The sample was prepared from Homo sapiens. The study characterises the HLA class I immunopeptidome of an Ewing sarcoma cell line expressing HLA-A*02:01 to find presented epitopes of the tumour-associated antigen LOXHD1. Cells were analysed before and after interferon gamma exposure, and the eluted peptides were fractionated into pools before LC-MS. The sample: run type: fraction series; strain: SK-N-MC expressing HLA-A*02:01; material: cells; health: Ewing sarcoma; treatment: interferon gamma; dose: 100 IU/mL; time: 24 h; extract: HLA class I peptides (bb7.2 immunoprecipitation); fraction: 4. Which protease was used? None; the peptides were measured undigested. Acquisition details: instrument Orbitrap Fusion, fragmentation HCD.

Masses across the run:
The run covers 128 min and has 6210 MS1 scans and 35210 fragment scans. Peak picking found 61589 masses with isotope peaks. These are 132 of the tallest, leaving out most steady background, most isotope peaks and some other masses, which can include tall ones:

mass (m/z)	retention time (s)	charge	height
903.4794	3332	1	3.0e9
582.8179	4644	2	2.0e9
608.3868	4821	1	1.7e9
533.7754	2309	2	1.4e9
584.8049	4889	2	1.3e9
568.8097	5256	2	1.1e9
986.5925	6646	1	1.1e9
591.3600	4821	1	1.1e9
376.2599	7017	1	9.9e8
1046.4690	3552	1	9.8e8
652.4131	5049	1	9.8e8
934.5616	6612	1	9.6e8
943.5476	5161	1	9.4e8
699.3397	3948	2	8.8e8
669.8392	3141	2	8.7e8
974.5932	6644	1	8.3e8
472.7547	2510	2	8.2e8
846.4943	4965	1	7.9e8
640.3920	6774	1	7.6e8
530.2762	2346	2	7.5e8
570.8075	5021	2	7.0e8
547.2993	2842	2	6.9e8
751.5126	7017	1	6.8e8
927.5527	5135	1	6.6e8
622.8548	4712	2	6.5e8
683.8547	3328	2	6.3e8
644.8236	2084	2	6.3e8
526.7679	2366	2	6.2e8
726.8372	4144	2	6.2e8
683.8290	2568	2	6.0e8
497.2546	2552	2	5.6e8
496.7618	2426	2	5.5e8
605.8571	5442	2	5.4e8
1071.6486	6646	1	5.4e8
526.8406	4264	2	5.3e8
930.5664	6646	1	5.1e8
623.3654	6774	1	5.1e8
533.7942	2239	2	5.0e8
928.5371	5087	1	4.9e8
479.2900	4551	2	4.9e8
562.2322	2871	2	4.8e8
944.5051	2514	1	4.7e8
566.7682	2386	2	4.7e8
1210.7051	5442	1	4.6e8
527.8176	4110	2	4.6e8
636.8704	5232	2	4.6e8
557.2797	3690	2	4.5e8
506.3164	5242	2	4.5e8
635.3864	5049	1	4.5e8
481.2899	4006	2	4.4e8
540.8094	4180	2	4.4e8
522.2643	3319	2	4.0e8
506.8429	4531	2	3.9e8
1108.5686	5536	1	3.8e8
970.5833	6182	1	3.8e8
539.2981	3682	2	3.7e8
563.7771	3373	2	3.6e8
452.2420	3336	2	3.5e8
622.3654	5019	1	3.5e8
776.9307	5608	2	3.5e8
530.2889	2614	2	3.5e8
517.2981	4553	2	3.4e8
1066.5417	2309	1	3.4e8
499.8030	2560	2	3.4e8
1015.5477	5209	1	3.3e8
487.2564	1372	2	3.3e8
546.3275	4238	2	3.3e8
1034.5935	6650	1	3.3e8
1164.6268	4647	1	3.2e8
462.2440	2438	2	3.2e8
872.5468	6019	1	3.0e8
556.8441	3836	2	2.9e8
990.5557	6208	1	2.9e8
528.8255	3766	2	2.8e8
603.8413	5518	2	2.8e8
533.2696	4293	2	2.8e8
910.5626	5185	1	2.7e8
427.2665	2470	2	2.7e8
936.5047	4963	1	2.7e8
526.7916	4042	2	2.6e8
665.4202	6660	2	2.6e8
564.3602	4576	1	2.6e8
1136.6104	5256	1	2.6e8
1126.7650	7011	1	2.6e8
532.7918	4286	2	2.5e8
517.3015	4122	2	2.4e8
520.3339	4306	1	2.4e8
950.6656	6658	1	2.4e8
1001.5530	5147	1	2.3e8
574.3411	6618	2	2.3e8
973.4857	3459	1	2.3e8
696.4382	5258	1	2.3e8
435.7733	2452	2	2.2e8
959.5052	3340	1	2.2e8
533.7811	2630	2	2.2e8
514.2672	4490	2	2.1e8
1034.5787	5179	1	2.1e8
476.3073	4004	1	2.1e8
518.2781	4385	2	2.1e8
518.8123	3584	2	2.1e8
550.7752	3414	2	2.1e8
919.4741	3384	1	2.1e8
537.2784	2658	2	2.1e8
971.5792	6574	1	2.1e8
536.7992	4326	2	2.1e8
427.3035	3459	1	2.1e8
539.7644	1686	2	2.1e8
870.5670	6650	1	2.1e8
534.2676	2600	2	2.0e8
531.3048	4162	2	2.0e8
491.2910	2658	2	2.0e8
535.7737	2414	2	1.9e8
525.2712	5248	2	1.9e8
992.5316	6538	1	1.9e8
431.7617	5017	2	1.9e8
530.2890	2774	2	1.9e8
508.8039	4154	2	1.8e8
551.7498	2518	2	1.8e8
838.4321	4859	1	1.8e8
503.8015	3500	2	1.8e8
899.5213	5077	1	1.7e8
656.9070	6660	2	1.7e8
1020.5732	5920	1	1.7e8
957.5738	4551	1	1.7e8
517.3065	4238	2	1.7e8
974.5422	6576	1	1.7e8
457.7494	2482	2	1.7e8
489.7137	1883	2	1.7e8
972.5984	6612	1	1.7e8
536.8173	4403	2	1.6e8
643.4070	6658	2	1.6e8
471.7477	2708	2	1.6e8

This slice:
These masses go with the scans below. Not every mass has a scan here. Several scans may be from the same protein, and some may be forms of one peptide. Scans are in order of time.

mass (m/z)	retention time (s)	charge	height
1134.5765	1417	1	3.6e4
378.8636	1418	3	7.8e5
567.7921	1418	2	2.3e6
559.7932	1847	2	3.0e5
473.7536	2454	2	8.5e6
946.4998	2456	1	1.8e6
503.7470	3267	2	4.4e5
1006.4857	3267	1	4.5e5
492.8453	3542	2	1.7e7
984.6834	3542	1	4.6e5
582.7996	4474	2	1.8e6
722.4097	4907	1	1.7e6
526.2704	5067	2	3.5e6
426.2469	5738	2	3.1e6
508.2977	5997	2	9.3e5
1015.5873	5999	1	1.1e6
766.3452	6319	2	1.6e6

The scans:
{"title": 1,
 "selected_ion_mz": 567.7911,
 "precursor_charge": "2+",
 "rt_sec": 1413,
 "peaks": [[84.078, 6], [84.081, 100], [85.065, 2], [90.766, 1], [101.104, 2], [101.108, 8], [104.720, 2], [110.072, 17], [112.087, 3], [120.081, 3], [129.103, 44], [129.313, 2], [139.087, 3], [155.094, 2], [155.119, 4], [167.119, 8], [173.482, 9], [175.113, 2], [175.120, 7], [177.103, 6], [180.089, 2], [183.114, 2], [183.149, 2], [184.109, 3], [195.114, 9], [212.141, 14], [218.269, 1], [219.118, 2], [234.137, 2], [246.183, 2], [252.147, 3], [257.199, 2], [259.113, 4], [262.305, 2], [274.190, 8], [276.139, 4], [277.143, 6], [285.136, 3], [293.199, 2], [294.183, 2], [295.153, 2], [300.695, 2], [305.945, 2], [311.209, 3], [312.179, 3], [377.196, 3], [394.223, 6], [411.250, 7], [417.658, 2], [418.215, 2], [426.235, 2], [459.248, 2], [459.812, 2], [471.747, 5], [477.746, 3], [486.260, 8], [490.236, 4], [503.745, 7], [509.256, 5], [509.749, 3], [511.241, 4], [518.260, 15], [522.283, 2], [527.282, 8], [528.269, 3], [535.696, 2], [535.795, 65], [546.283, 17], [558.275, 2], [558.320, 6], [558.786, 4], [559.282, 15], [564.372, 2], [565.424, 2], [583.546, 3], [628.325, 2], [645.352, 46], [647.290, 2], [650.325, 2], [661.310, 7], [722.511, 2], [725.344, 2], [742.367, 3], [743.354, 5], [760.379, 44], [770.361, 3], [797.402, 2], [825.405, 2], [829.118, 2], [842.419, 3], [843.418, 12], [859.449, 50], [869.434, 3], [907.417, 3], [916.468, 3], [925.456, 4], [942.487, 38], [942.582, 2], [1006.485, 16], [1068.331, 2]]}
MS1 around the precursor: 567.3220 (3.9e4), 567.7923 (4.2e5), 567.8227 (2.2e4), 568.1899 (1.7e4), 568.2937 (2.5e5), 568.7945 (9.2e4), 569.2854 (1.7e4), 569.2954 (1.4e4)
Possible sequences:
* KM(+15.99)VDSFHRV, probability 0.99
Source protein: Liprin-alpha-3 (PPFIA3, O75145)
Explained peaks: imm K-NH3 = 84.081; a1+ = 101.108; imm H = 110.072; imm R-NH3 = 112.087; imm F = 120.081; b2-CH4SO+ = 212.141; b2-NH3+ = 259.113; y2+ = 274.190; b2+ = 276.139; b3-CH4SO+ = 311.209; y3-NH3+ = 394.223; y3+ = 411.250; b4-CH4SO+ = 426.235; y8-CH4SO++ = 471.747; b4+ = 490.236; y8++ = 503.745; b8++ = 509.256; int SFHR = 528.269; prec-CH4SO++ = 535.795; y4+ = 558.320; prec-H2O++ = 558.786; prec-NH3++ = 559.282; y5-NH3+ = 628.325; y5+ = 645.352; y6-H2O+ = 742.367; y6-NH3+ = 743.354; y6+ = 760.379; b7-CH4SO+ = 797.402; y7-NH3+ = 842.419; y7+ = 859.449; y8-CH4SO+ = 942.487; y8+ = 1006.485

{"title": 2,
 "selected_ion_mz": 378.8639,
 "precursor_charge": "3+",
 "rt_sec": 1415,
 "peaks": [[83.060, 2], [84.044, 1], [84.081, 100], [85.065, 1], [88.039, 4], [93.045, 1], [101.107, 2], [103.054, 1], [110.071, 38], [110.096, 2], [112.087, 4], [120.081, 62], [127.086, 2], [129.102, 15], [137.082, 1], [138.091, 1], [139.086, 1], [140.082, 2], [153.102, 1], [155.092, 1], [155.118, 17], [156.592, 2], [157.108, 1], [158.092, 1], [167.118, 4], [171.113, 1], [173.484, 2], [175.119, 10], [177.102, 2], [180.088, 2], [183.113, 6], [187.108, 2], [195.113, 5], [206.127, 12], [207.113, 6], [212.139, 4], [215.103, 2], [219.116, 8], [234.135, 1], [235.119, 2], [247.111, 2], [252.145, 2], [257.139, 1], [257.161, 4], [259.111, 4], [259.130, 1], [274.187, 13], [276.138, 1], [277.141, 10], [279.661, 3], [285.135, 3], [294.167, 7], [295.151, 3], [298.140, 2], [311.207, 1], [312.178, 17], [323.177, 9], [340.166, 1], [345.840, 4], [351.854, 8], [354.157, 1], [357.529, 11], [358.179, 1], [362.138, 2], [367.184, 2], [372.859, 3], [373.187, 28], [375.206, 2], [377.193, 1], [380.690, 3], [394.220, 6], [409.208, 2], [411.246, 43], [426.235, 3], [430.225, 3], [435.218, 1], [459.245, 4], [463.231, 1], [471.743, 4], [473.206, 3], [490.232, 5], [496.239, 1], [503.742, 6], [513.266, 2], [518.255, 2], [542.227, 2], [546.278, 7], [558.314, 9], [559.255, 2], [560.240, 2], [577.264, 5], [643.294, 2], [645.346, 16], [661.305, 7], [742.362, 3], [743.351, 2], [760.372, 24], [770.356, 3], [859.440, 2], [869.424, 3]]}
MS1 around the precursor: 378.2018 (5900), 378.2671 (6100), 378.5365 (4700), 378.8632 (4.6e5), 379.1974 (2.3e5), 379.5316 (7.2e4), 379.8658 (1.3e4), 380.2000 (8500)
Same neutral mass as scan 1, at another charge and at about the same time. Recurring here: that scan's b4+, y2+, y3+, y4+, y5+, y6+, y7+ and y8++.
Possible sequences:
* KM(+15.99)VDSFHRV, probability 0.99
Source protein: Liprin-alpha-3 (PPFIA3, O75145)
Explained peaks: imm K-NH3 = 84.081; imm D = 88.039; a1+ = 101.107; imm H = 110.071; imm R-NH3 = 112.087; imm F = 120.081; int VD-CO = 187.108; y3++ = 206.127; b2-CH4SO+ = 212.139; int VD = 215.103; int M(+15.99)V-CO = 219.116; int M(+15.99)V = 247.111; int FH-CO = 257.139; y2-NH3+ = 257.161; b2-NH3+ = 259.111; y2+ = 274.187; b2+ = 276.138; y4++ = 279.661; int FH = 285.135; int HR = 294.167; b3-CH4SO+ = 311.207; y5++ = 323.177; b6-NH3++ = 354.157; prec-CH4SO+++ = 357.529; b3-NH3+ = 358.179; int M(+15.99)VD = 362.138; prec-H2O+++ = 372.859; prec-NH3+++ = 373.187; b3+ = 375.206; y6++ = 380.690; y3-NH3+ = 394.220; y3+ = 411.246; b4-CH4SO+ = 426.235; y7++ = 430.225; y8-CH4SO++ = 471.743; b4-NH3+ = 473.206; b4+ = 490.232; y8++ = 503.742; b5-CH4SO+ = 513.266; y4+ = 558.314; b5-H2O+ = 559.255; b5-NH3+ = 560.240; b5+ = 577.264; y5+ = 645.346; y6-H2O+ = 742.362; y6-NH3+ = 743.351; y6+ = 760.372; y7+ = 859.440

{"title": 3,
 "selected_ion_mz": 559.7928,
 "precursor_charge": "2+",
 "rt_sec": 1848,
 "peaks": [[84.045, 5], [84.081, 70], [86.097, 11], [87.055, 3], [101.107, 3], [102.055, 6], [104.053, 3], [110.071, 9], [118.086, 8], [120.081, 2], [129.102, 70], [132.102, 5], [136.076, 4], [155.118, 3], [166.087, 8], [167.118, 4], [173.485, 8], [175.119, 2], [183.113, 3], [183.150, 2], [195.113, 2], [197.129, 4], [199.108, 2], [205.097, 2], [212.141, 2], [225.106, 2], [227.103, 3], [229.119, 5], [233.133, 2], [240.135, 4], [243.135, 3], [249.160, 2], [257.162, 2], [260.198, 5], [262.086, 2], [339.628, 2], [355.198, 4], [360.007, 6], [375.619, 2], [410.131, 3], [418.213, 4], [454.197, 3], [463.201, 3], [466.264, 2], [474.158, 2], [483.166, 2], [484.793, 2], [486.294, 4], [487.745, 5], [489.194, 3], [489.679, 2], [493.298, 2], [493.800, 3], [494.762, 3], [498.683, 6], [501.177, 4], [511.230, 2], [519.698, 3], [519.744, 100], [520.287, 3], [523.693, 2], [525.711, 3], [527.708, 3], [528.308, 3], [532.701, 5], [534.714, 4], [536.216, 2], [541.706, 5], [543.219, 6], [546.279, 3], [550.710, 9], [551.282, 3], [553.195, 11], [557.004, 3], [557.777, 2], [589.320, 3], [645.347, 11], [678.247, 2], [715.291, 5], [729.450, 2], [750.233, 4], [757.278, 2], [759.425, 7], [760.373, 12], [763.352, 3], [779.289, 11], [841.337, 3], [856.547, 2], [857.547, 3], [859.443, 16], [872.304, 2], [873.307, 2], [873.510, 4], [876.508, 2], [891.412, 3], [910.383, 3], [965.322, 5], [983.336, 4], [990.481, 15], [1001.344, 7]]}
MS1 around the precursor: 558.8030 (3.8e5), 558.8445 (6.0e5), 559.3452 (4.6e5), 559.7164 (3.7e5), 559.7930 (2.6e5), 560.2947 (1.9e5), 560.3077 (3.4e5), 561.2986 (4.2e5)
Against scan 1, this peptide measures about 16.00 Da lighter. Shared peaks include that scan's y5+, y6+ and y7+. Moved by the same mass: scan 1's y8+ to 990.481.
Possible sequences:
* KMVDSFHRV, probability 0.90
Source protein: Liprin-alpha-3 (PPFIA3, O75145)
Explained peaks: imm K-NH3 = 84.081; a1+ = 101.107; imm M = 104.053; imm H = 110.071; y1+ = 118.086; imm F = 120.081; y2-NH3+ = 257.162; prec-NH3++ = 551.282; y5+ = 645.347; y6+ = 760.373; y7+ = 859.443; y8+ = 990.481

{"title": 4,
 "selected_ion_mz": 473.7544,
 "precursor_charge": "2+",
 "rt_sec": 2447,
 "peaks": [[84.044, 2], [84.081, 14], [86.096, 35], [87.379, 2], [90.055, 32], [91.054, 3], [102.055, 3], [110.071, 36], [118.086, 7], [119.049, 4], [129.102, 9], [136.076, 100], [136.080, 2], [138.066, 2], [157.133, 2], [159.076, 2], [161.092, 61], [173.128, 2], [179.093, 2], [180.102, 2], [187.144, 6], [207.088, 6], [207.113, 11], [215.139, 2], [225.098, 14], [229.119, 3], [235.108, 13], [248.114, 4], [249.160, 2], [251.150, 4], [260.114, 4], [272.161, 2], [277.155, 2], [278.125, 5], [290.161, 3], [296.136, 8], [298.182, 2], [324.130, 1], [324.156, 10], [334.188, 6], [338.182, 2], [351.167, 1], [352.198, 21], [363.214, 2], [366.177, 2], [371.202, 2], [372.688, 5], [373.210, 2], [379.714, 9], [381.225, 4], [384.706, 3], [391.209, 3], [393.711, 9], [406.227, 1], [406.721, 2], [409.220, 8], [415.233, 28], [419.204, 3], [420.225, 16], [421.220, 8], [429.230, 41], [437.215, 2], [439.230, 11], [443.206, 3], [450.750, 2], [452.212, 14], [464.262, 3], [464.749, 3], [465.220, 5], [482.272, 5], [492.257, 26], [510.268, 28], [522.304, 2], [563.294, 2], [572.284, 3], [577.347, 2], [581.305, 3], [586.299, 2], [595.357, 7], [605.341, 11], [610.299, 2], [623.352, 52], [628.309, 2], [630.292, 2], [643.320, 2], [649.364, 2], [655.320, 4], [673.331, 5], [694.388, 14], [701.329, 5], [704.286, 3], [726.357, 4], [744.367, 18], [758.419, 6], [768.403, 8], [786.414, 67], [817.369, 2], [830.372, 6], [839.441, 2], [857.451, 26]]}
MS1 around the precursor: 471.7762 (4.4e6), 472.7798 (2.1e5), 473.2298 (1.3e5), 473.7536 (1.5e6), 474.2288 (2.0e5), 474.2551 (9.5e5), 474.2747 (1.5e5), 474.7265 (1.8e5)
Possible sequences:
* TLHSAIYAA, probability 0.99
Source protein: Alpha-adducin (ADD1, P35611)
Explained peaks: imm L/I = 86.096; y1+ = 90.055; imm H = 110.071; imm Y = 136.076; int SA = 159.076; y2+ = 161.092; a2+ = 187.144; int HS-H2O = 207.088; int YA-CO = 207.113; b2+ = 215.139; int HS = 225.098; int YA = 235.108; int IY-CO = 249.160; int LH = 251.150; int SAI = 272.161; int IY = 277.155; int HSA-H2O = 278.125; int HSA = 296.136; y3+ = 324.156; b3-H2O+ = 334.188; int LHS = 338.182; b3+ = 352.198; b7-H2O++ = 384.706; b7++ = 393.711; int LHSA = 409.220; b8-H2O++ = 420.225; b4-H2O+ = 421.220; b8++ = 429.230; b4+ = 439.230; prec-H2O++ = 464.749; a5+ = 482.272; b5-H2O+ = 492.257; b5+ = 510.268; a6+ = 595.357; b6-H2O+ = 605.341; b6+ = 623.352; a7+ = 758.419; b7-H2O+ = 768.403; b7+ = 786.414; b8-H2O+ = 839.441; b8+ = 857.451

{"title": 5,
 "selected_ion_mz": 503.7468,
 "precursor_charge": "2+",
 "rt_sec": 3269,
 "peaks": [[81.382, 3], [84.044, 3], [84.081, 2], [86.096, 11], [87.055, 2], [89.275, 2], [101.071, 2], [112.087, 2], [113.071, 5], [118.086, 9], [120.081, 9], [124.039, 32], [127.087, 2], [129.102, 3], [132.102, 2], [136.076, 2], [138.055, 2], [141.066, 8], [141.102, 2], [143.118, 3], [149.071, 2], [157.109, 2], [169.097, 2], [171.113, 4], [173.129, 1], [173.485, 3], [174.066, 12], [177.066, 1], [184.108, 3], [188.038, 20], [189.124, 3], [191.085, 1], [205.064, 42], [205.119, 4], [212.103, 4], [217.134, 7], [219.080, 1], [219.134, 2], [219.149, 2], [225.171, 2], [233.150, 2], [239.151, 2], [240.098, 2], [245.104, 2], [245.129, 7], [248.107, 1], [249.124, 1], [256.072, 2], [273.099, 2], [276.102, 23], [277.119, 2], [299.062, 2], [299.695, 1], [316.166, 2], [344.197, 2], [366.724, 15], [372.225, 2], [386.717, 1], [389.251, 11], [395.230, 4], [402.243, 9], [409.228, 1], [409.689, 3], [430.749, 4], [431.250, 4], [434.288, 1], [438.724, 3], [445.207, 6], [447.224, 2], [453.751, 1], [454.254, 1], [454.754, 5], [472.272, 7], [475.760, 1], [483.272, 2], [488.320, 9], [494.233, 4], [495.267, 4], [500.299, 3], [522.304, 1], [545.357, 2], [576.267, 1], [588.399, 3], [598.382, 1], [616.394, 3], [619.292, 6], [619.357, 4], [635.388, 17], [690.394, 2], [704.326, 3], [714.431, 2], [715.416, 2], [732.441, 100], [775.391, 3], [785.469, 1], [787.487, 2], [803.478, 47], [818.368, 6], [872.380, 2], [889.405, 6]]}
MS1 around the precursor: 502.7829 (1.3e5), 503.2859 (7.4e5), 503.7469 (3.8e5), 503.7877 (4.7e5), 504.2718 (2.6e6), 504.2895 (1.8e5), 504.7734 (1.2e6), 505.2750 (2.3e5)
Possible sequences:
* VAFEEQNAV, probability 0.90
Source protein: SWI/SNF-related matrix-associated actin-dependent regulator of chromatin subfamily E member 1-related (HMG20B, Q9P0W2)
Explained peaks: imm E-H2O = 84.044; imm N = 87.055; imm Q = 101.071; y1+ = 118.086; imm F = 120.081; a2+ = 143.118; b2+ = 171.113; y2+ = 189.124; b4+ = 447.224; b5+ = 576.267; b6+ = 704.326; b7+ = 818.368; b8-NH3+ = 872.380; b8+ = 889.405
Likely co-fragmented peptide: GM(+15.99)APFVRTL (2+), giving y1+ = 132.102; b2+ = 205.064; y2+ = 233.150; b3+ = 276.102; y3+ = 389.251; y4+ = 488.320; b6+ = 619.292; y5+ = 635.388; y6+ = 732.441; b7+ = 775.391; y7+ = 803.478

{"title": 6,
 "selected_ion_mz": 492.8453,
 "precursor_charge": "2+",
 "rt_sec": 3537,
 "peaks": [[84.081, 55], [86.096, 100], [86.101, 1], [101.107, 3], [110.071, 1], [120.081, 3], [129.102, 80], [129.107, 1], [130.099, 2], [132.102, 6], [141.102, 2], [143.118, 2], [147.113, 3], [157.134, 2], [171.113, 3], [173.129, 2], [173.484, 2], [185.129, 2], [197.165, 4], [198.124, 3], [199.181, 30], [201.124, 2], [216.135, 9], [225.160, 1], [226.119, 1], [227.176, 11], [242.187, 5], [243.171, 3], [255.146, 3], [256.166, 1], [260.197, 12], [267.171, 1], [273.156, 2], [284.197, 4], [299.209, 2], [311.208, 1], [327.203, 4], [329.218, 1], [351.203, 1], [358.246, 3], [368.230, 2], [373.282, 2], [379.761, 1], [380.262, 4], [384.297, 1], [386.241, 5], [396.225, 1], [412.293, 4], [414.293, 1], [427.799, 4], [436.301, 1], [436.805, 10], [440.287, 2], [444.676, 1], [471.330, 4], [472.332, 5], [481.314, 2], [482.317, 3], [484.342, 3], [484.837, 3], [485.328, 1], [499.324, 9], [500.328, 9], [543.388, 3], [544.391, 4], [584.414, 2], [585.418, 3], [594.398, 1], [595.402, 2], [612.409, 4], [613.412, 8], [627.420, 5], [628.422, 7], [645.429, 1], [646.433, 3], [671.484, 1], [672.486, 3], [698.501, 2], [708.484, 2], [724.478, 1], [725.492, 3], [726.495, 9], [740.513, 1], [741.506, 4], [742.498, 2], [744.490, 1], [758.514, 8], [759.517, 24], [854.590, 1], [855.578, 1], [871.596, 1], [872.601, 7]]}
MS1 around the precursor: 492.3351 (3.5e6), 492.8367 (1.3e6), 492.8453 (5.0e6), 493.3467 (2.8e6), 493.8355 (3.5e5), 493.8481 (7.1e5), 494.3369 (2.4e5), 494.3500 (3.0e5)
Possible sequences:
* LLSKGLIKL, probability 0.99
Source protein: Small ribosomal subunit protein eS25 (RPS25, P62851)
Explained peaks: imm K-NH3 = 84.081; imm L/I = 86.096; imm K = 101.107; y1+ = 132.102; a2+ = 199.181; b2+ = 227.176; y2-H2O+ = 242.187; y2-NH3+ = 243.171; int SKG-H2O = 255.146; y2+ = 260.197; int SKG = 273.156; int GLI = 284.197; int KGL = 299.209; int LSK-H2O = 311.208; int LSK = 329.218; y3+ = 373.282; y7++ = 379.761; int LSKG = 386.241; int KGLI = 412.293; y8++ = 436.301; a5+ = 471.330; b5-H2O+ = 481.314; b5+ = 499.324; y5+ = 543.388; a6+ = 584.414; b6-H2O+ = 594.398; b6+ = 612.409; y6+ = 671.484; b7+ = 725.492; y7+ = 758.514; y8+ = 871.596

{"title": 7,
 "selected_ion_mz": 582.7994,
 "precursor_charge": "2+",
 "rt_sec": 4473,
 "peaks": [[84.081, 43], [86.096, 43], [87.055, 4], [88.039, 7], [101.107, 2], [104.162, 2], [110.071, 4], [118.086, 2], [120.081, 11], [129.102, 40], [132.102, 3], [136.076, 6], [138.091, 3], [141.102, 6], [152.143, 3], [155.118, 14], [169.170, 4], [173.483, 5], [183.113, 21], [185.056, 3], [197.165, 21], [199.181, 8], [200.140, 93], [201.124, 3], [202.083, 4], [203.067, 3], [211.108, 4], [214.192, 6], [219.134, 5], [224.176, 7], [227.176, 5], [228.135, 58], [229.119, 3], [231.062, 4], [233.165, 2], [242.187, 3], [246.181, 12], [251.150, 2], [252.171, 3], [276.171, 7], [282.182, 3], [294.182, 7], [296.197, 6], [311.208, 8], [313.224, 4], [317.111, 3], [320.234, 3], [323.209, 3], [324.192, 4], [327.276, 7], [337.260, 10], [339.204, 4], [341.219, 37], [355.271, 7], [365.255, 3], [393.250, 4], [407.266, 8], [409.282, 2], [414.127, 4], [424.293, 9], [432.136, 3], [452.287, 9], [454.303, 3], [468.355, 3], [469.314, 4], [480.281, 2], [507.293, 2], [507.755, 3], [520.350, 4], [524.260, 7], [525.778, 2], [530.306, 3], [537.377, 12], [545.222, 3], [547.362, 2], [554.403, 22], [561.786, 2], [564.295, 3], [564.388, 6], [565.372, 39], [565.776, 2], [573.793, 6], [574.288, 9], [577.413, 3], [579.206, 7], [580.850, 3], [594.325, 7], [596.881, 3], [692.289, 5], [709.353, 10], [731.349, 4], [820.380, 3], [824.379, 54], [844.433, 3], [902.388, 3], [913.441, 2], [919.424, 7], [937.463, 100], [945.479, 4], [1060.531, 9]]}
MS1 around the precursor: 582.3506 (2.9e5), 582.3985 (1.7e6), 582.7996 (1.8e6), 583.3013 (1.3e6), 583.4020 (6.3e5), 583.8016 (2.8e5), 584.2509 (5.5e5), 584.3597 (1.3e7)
Possible sequences:
* NLLDDSNFKV, probability 0.99
Source protein: TOG array regulator of axonemal microtubules protein 1 (TOGARAM1, Q9Y4F4)
Explained peaks: imm K-NH3 = 84.081; imm L/I = 86.096; a1+ = 87.055; imm D = 88.039; imm K = 101.107; y1+ = 118.086; imm F = 120.081; int DS-H2O = 185.056; int LL-CO = 199.181; a2+ = 200.140; int LD-CO = 201.124; int SN = 202.083; int DS = 203.067; b2-NH3+ = 211.108; int LL = 227.176; b2+ = 228.135; int LD = 229.119; int DD = 231.062; y2+ = 246.181; int FK = 276.171; a3+ = 313.224; int DSN = 317.111; b3-H2O+ = 323.209; b3-NH3+ = 324.192; b3+ = 341.219; y3+ = 393.250; int DDSN = 432.136; y4+ = 507.293; b9++ = 524.260; y9++ = 525.778; prec-H2O++ = 573.793; prec-NH3++ = 574.288; y5+ = 594.325; y6+ = 709.353; y7+ = 824.379; b8-NH3+ = 902.388; b8+ = 919.424; y8+ = 937.463

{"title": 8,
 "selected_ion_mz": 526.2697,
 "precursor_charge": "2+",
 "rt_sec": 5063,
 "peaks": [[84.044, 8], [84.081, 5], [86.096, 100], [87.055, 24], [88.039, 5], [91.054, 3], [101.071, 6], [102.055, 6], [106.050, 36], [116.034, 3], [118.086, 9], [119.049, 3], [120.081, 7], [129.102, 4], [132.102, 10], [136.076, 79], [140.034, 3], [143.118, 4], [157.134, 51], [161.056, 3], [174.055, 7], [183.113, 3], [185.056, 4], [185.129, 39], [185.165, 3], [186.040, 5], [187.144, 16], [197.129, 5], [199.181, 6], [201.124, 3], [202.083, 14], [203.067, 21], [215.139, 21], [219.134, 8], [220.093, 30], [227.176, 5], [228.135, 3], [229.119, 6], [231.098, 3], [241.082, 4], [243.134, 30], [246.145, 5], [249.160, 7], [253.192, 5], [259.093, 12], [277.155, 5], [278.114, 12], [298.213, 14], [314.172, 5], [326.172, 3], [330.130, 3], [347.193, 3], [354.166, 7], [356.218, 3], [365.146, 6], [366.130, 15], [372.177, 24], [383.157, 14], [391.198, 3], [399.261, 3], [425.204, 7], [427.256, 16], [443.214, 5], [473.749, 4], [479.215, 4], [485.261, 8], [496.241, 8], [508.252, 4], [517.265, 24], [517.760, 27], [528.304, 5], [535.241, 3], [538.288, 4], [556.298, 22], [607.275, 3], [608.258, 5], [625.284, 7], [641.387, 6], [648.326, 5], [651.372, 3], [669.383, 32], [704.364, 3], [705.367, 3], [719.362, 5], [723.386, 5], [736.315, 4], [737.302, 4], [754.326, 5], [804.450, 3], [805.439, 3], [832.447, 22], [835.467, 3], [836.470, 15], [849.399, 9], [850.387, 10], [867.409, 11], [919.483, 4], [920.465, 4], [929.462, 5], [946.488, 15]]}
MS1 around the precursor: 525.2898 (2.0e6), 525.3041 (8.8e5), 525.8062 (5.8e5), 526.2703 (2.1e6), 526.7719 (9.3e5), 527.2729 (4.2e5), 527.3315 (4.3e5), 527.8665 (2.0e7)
Possible sequences:
* ALLEELYNS, probability 0.99
Source protein: DNA replication ATP-dependent helicase/nuclease DNA2 (DNA2, P51530)
Explained peaks: imm E-H2O = 84.044; imm L/I = 86.096; imm N = 87.055; y1-H2O+ = 88.039; imm E = 102.055; y1+ = 106.050; imm Y = 136.076; a2+ = 157.134; b2+ = 185.129; int LL-CO = 199.181; y2-H2O+ = 202.083; y2-NH3+ = 203.067; int LE-CO = 215.139; y2+ = 220.093; int LL = 227.176; int EE-CO = 231.098; int EE-H2O = 241.082; int LE = 243.134; int LY-CO = 249.160; int EE = 259.093; int LY = 277.155; int YN = 278.114; b3+ = 298.213; int LEE-H2O = 354.166; int LLE = 356.218; y3-H2O+ = 365.146; y3-NH3+ = 366.130; int LEE = 372.177; y3+ = 383.157; int LYN = 391.198; a4+ = 399.261; b4+ = 427.256; y4-NH3+ = 479.215; int LLEE = 485.261; y4+ = 496.241; prec-H2O++ = 517.265; prec-NH3++ = 517.760; a5+ = 528.304; int EELY = 535.241; b5-H2O+ = 538.288; b5+ = 556.298; y5-H2O+ = 607.275; y5-NH3+ = 608.258; y5+ = 625.284; a6+ = 641.387; b6-H2O+ = 651.372; b6+ = 669.383; y6-H2O+ = 736.315; y6-NH3+ = 737.302; y6+ = 754.326; a7+ = 804.450; b7+ = 832.447; y7-H2O+ = 849.399; y7-NH3+ = 850.387; y7+ = 867.409; b8-NH3+ = 929.462; b8+ = 946.488

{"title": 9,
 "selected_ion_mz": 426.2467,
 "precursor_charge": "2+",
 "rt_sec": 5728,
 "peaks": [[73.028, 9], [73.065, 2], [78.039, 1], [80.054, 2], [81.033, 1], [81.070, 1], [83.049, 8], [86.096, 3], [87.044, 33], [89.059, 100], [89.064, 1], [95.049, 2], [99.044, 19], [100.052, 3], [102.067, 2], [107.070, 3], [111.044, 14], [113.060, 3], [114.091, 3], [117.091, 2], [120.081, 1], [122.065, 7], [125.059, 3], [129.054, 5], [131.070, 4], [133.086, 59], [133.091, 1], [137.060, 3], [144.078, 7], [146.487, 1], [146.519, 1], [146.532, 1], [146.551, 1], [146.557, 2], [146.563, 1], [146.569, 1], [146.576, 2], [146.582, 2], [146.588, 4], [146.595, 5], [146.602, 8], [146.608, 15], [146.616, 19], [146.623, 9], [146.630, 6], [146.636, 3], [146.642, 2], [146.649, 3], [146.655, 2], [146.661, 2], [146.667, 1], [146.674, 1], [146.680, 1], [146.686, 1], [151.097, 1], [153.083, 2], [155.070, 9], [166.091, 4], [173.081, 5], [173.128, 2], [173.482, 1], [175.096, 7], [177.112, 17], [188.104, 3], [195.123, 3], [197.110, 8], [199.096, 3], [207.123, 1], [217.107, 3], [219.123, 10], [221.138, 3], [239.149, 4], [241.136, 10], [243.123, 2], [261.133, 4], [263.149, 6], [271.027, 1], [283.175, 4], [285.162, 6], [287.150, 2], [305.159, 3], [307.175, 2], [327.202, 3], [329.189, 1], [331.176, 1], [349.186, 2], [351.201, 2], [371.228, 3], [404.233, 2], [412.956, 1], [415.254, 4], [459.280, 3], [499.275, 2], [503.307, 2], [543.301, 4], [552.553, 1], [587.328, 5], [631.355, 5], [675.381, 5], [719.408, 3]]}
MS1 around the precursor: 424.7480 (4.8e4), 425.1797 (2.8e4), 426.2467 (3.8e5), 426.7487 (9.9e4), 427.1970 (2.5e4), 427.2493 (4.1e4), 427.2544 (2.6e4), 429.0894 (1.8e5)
Possible sequences: not identified

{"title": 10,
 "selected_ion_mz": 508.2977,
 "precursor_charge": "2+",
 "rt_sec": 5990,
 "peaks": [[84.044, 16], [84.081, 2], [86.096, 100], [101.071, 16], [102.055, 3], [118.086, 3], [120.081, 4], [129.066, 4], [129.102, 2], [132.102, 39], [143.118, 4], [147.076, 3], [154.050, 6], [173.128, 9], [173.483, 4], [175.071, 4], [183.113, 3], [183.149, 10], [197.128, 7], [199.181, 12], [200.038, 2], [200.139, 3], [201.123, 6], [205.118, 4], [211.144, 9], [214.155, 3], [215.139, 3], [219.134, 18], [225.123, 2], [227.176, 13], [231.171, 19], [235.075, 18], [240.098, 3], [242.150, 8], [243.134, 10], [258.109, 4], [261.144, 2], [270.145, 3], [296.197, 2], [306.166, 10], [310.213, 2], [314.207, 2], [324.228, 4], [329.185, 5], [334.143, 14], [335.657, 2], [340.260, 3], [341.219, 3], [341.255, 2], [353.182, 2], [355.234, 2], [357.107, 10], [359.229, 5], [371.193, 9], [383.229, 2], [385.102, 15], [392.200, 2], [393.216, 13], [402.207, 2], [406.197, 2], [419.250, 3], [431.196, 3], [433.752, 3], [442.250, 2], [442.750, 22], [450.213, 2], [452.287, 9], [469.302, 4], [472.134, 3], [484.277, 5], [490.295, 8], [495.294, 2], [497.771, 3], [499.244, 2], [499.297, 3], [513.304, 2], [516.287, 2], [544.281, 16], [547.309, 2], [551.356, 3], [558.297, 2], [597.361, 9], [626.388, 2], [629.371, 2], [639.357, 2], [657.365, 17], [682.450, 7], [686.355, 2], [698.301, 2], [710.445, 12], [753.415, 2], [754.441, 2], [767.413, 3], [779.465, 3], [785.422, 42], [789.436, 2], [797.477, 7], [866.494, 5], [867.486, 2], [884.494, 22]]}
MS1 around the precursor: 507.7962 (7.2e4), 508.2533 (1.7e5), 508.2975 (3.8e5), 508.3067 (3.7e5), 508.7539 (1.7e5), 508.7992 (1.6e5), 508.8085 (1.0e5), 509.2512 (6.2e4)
Possible sequences:
* SM(+15.99)VPLLQVI, probability 0.99
Source protein: Ubiquitin-protein ligase E3C (UBE3C, Q15386)
Explained peaks: imm Q-NH3 = 84.044; imm L/I = 86.096; imm Q = 101.071; y1+ = 132.102; int PL-CO = 183.149; int VP = 197.128; int LL-CO = 199.181; int PL = 211.144; int LQ-CO = 214.155; int LL = 227.176; y2+ = 231.171; b2+ = 235.075; int LQ = 242.150; b3-CH4SO+ = 270.145; int VPL = 310.213; int PLL = 324.228; b3+ = 334.143; y3-H2O+ = 341.219; int LLQ = 355.234; y3+ = 359.229; b4+ = 431.196; int PLLQ = 452.287; a5+ = 516.287; b5+ = 544.281; int PLLQV = 551.356; a6+ = 629.371; b6-H2O+ = 639.357; b6+ = 657.365; y6+ = 682.450; b7-H2O+ = 767.413; b7+ = 785.422; b8+ = 884.494

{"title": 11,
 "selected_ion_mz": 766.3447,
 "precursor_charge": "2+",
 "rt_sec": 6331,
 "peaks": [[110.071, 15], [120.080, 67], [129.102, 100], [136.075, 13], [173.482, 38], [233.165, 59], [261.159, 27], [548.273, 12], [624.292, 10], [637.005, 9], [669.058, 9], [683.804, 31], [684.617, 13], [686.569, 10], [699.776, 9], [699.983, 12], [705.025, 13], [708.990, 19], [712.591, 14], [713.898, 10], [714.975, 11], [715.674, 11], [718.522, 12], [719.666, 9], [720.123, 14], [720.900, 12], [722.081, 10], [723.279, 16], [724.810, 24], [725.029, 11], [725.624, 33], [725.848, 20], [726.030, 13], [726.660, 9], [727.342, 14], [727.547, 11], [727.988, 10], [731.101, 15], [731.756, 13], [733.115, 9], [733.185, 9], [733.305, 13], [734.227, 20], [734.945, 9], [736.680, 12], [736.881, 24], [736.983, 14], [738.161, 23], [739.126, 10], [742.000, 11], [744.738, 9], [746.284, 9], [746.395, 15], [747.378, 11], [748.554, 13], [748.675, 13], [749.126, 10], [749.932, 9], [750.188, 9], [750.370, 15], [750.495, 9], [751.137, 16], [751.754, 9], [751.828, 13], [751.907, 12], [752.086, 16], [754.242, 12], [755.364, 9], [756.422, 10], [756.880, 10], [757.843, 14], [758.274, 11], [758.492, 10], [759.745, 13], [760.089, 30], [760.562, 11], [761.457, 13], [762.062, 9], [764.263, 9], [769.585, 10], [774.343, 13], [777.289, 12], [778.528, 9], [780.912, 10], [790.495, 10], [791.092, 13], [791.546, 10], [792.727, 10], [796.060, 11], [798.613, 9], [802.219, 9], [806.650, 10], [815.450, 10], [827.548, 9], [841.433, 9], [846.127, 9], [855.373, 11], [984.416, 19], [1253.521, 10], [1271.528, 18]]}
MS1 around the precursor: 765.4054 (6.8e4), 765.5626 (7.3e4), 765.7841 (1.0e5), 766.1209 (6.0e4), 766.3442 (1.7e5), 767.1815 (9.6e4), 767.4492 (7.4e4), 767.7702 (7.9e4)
Possible sequences: no peptide assigned

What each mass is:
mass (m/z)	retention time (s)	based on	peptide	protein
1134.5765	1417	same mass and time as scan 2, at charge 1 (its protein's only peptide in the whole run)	KM(+15.99)VDSFHRV	PPFIA3 (rests on one peptide)
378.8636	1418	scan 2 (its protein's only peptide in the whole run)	KM(+15.99)VDSFHRV	PPFIA3 (rests on one peptide)
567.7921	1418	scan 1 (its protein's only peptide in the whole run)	KM(+15.99)VDSFHRV	PPFIA3 (rests on one peptide)
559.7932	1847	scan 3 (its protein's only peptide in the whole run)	KMVDSFHRV	PPFIA3 (rests on one peptide)
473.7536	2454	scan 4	TLHSAIYAA	ADD1
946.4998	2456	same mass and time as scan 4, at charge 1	TLHSAIYAA	ADD1
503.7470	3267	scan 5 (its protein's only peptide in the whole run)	VAFEEQNAV	HMG20B (rests on one peptide)
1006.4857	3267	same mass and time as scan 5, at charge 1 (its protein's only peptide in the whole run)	VAFEEQNAV	HMG20B (rests on one peptide)
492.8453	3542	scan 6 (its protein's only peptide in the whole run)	LLSKGLIKL	RPS25 (rests on one peptide)
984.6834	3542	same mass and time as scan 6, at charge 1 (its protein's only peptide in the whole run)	LLSKGLIKL	RPS25 (rests on one peptide)
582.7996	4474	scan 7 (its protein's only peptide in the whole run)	NLLDDSNFKV	TOGARAM1 (rests on one peptide)
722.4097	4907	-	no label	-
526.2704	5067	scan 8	ALLEELYNS	DNA2
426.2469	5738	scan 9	no label	-
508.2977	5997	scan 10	SM(+15.99)VPLLQVI	UBE3C
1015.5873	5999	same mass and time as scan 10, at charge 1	SM(+15.99)VPLLQVI	UBE3C
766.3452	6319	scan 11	no label	-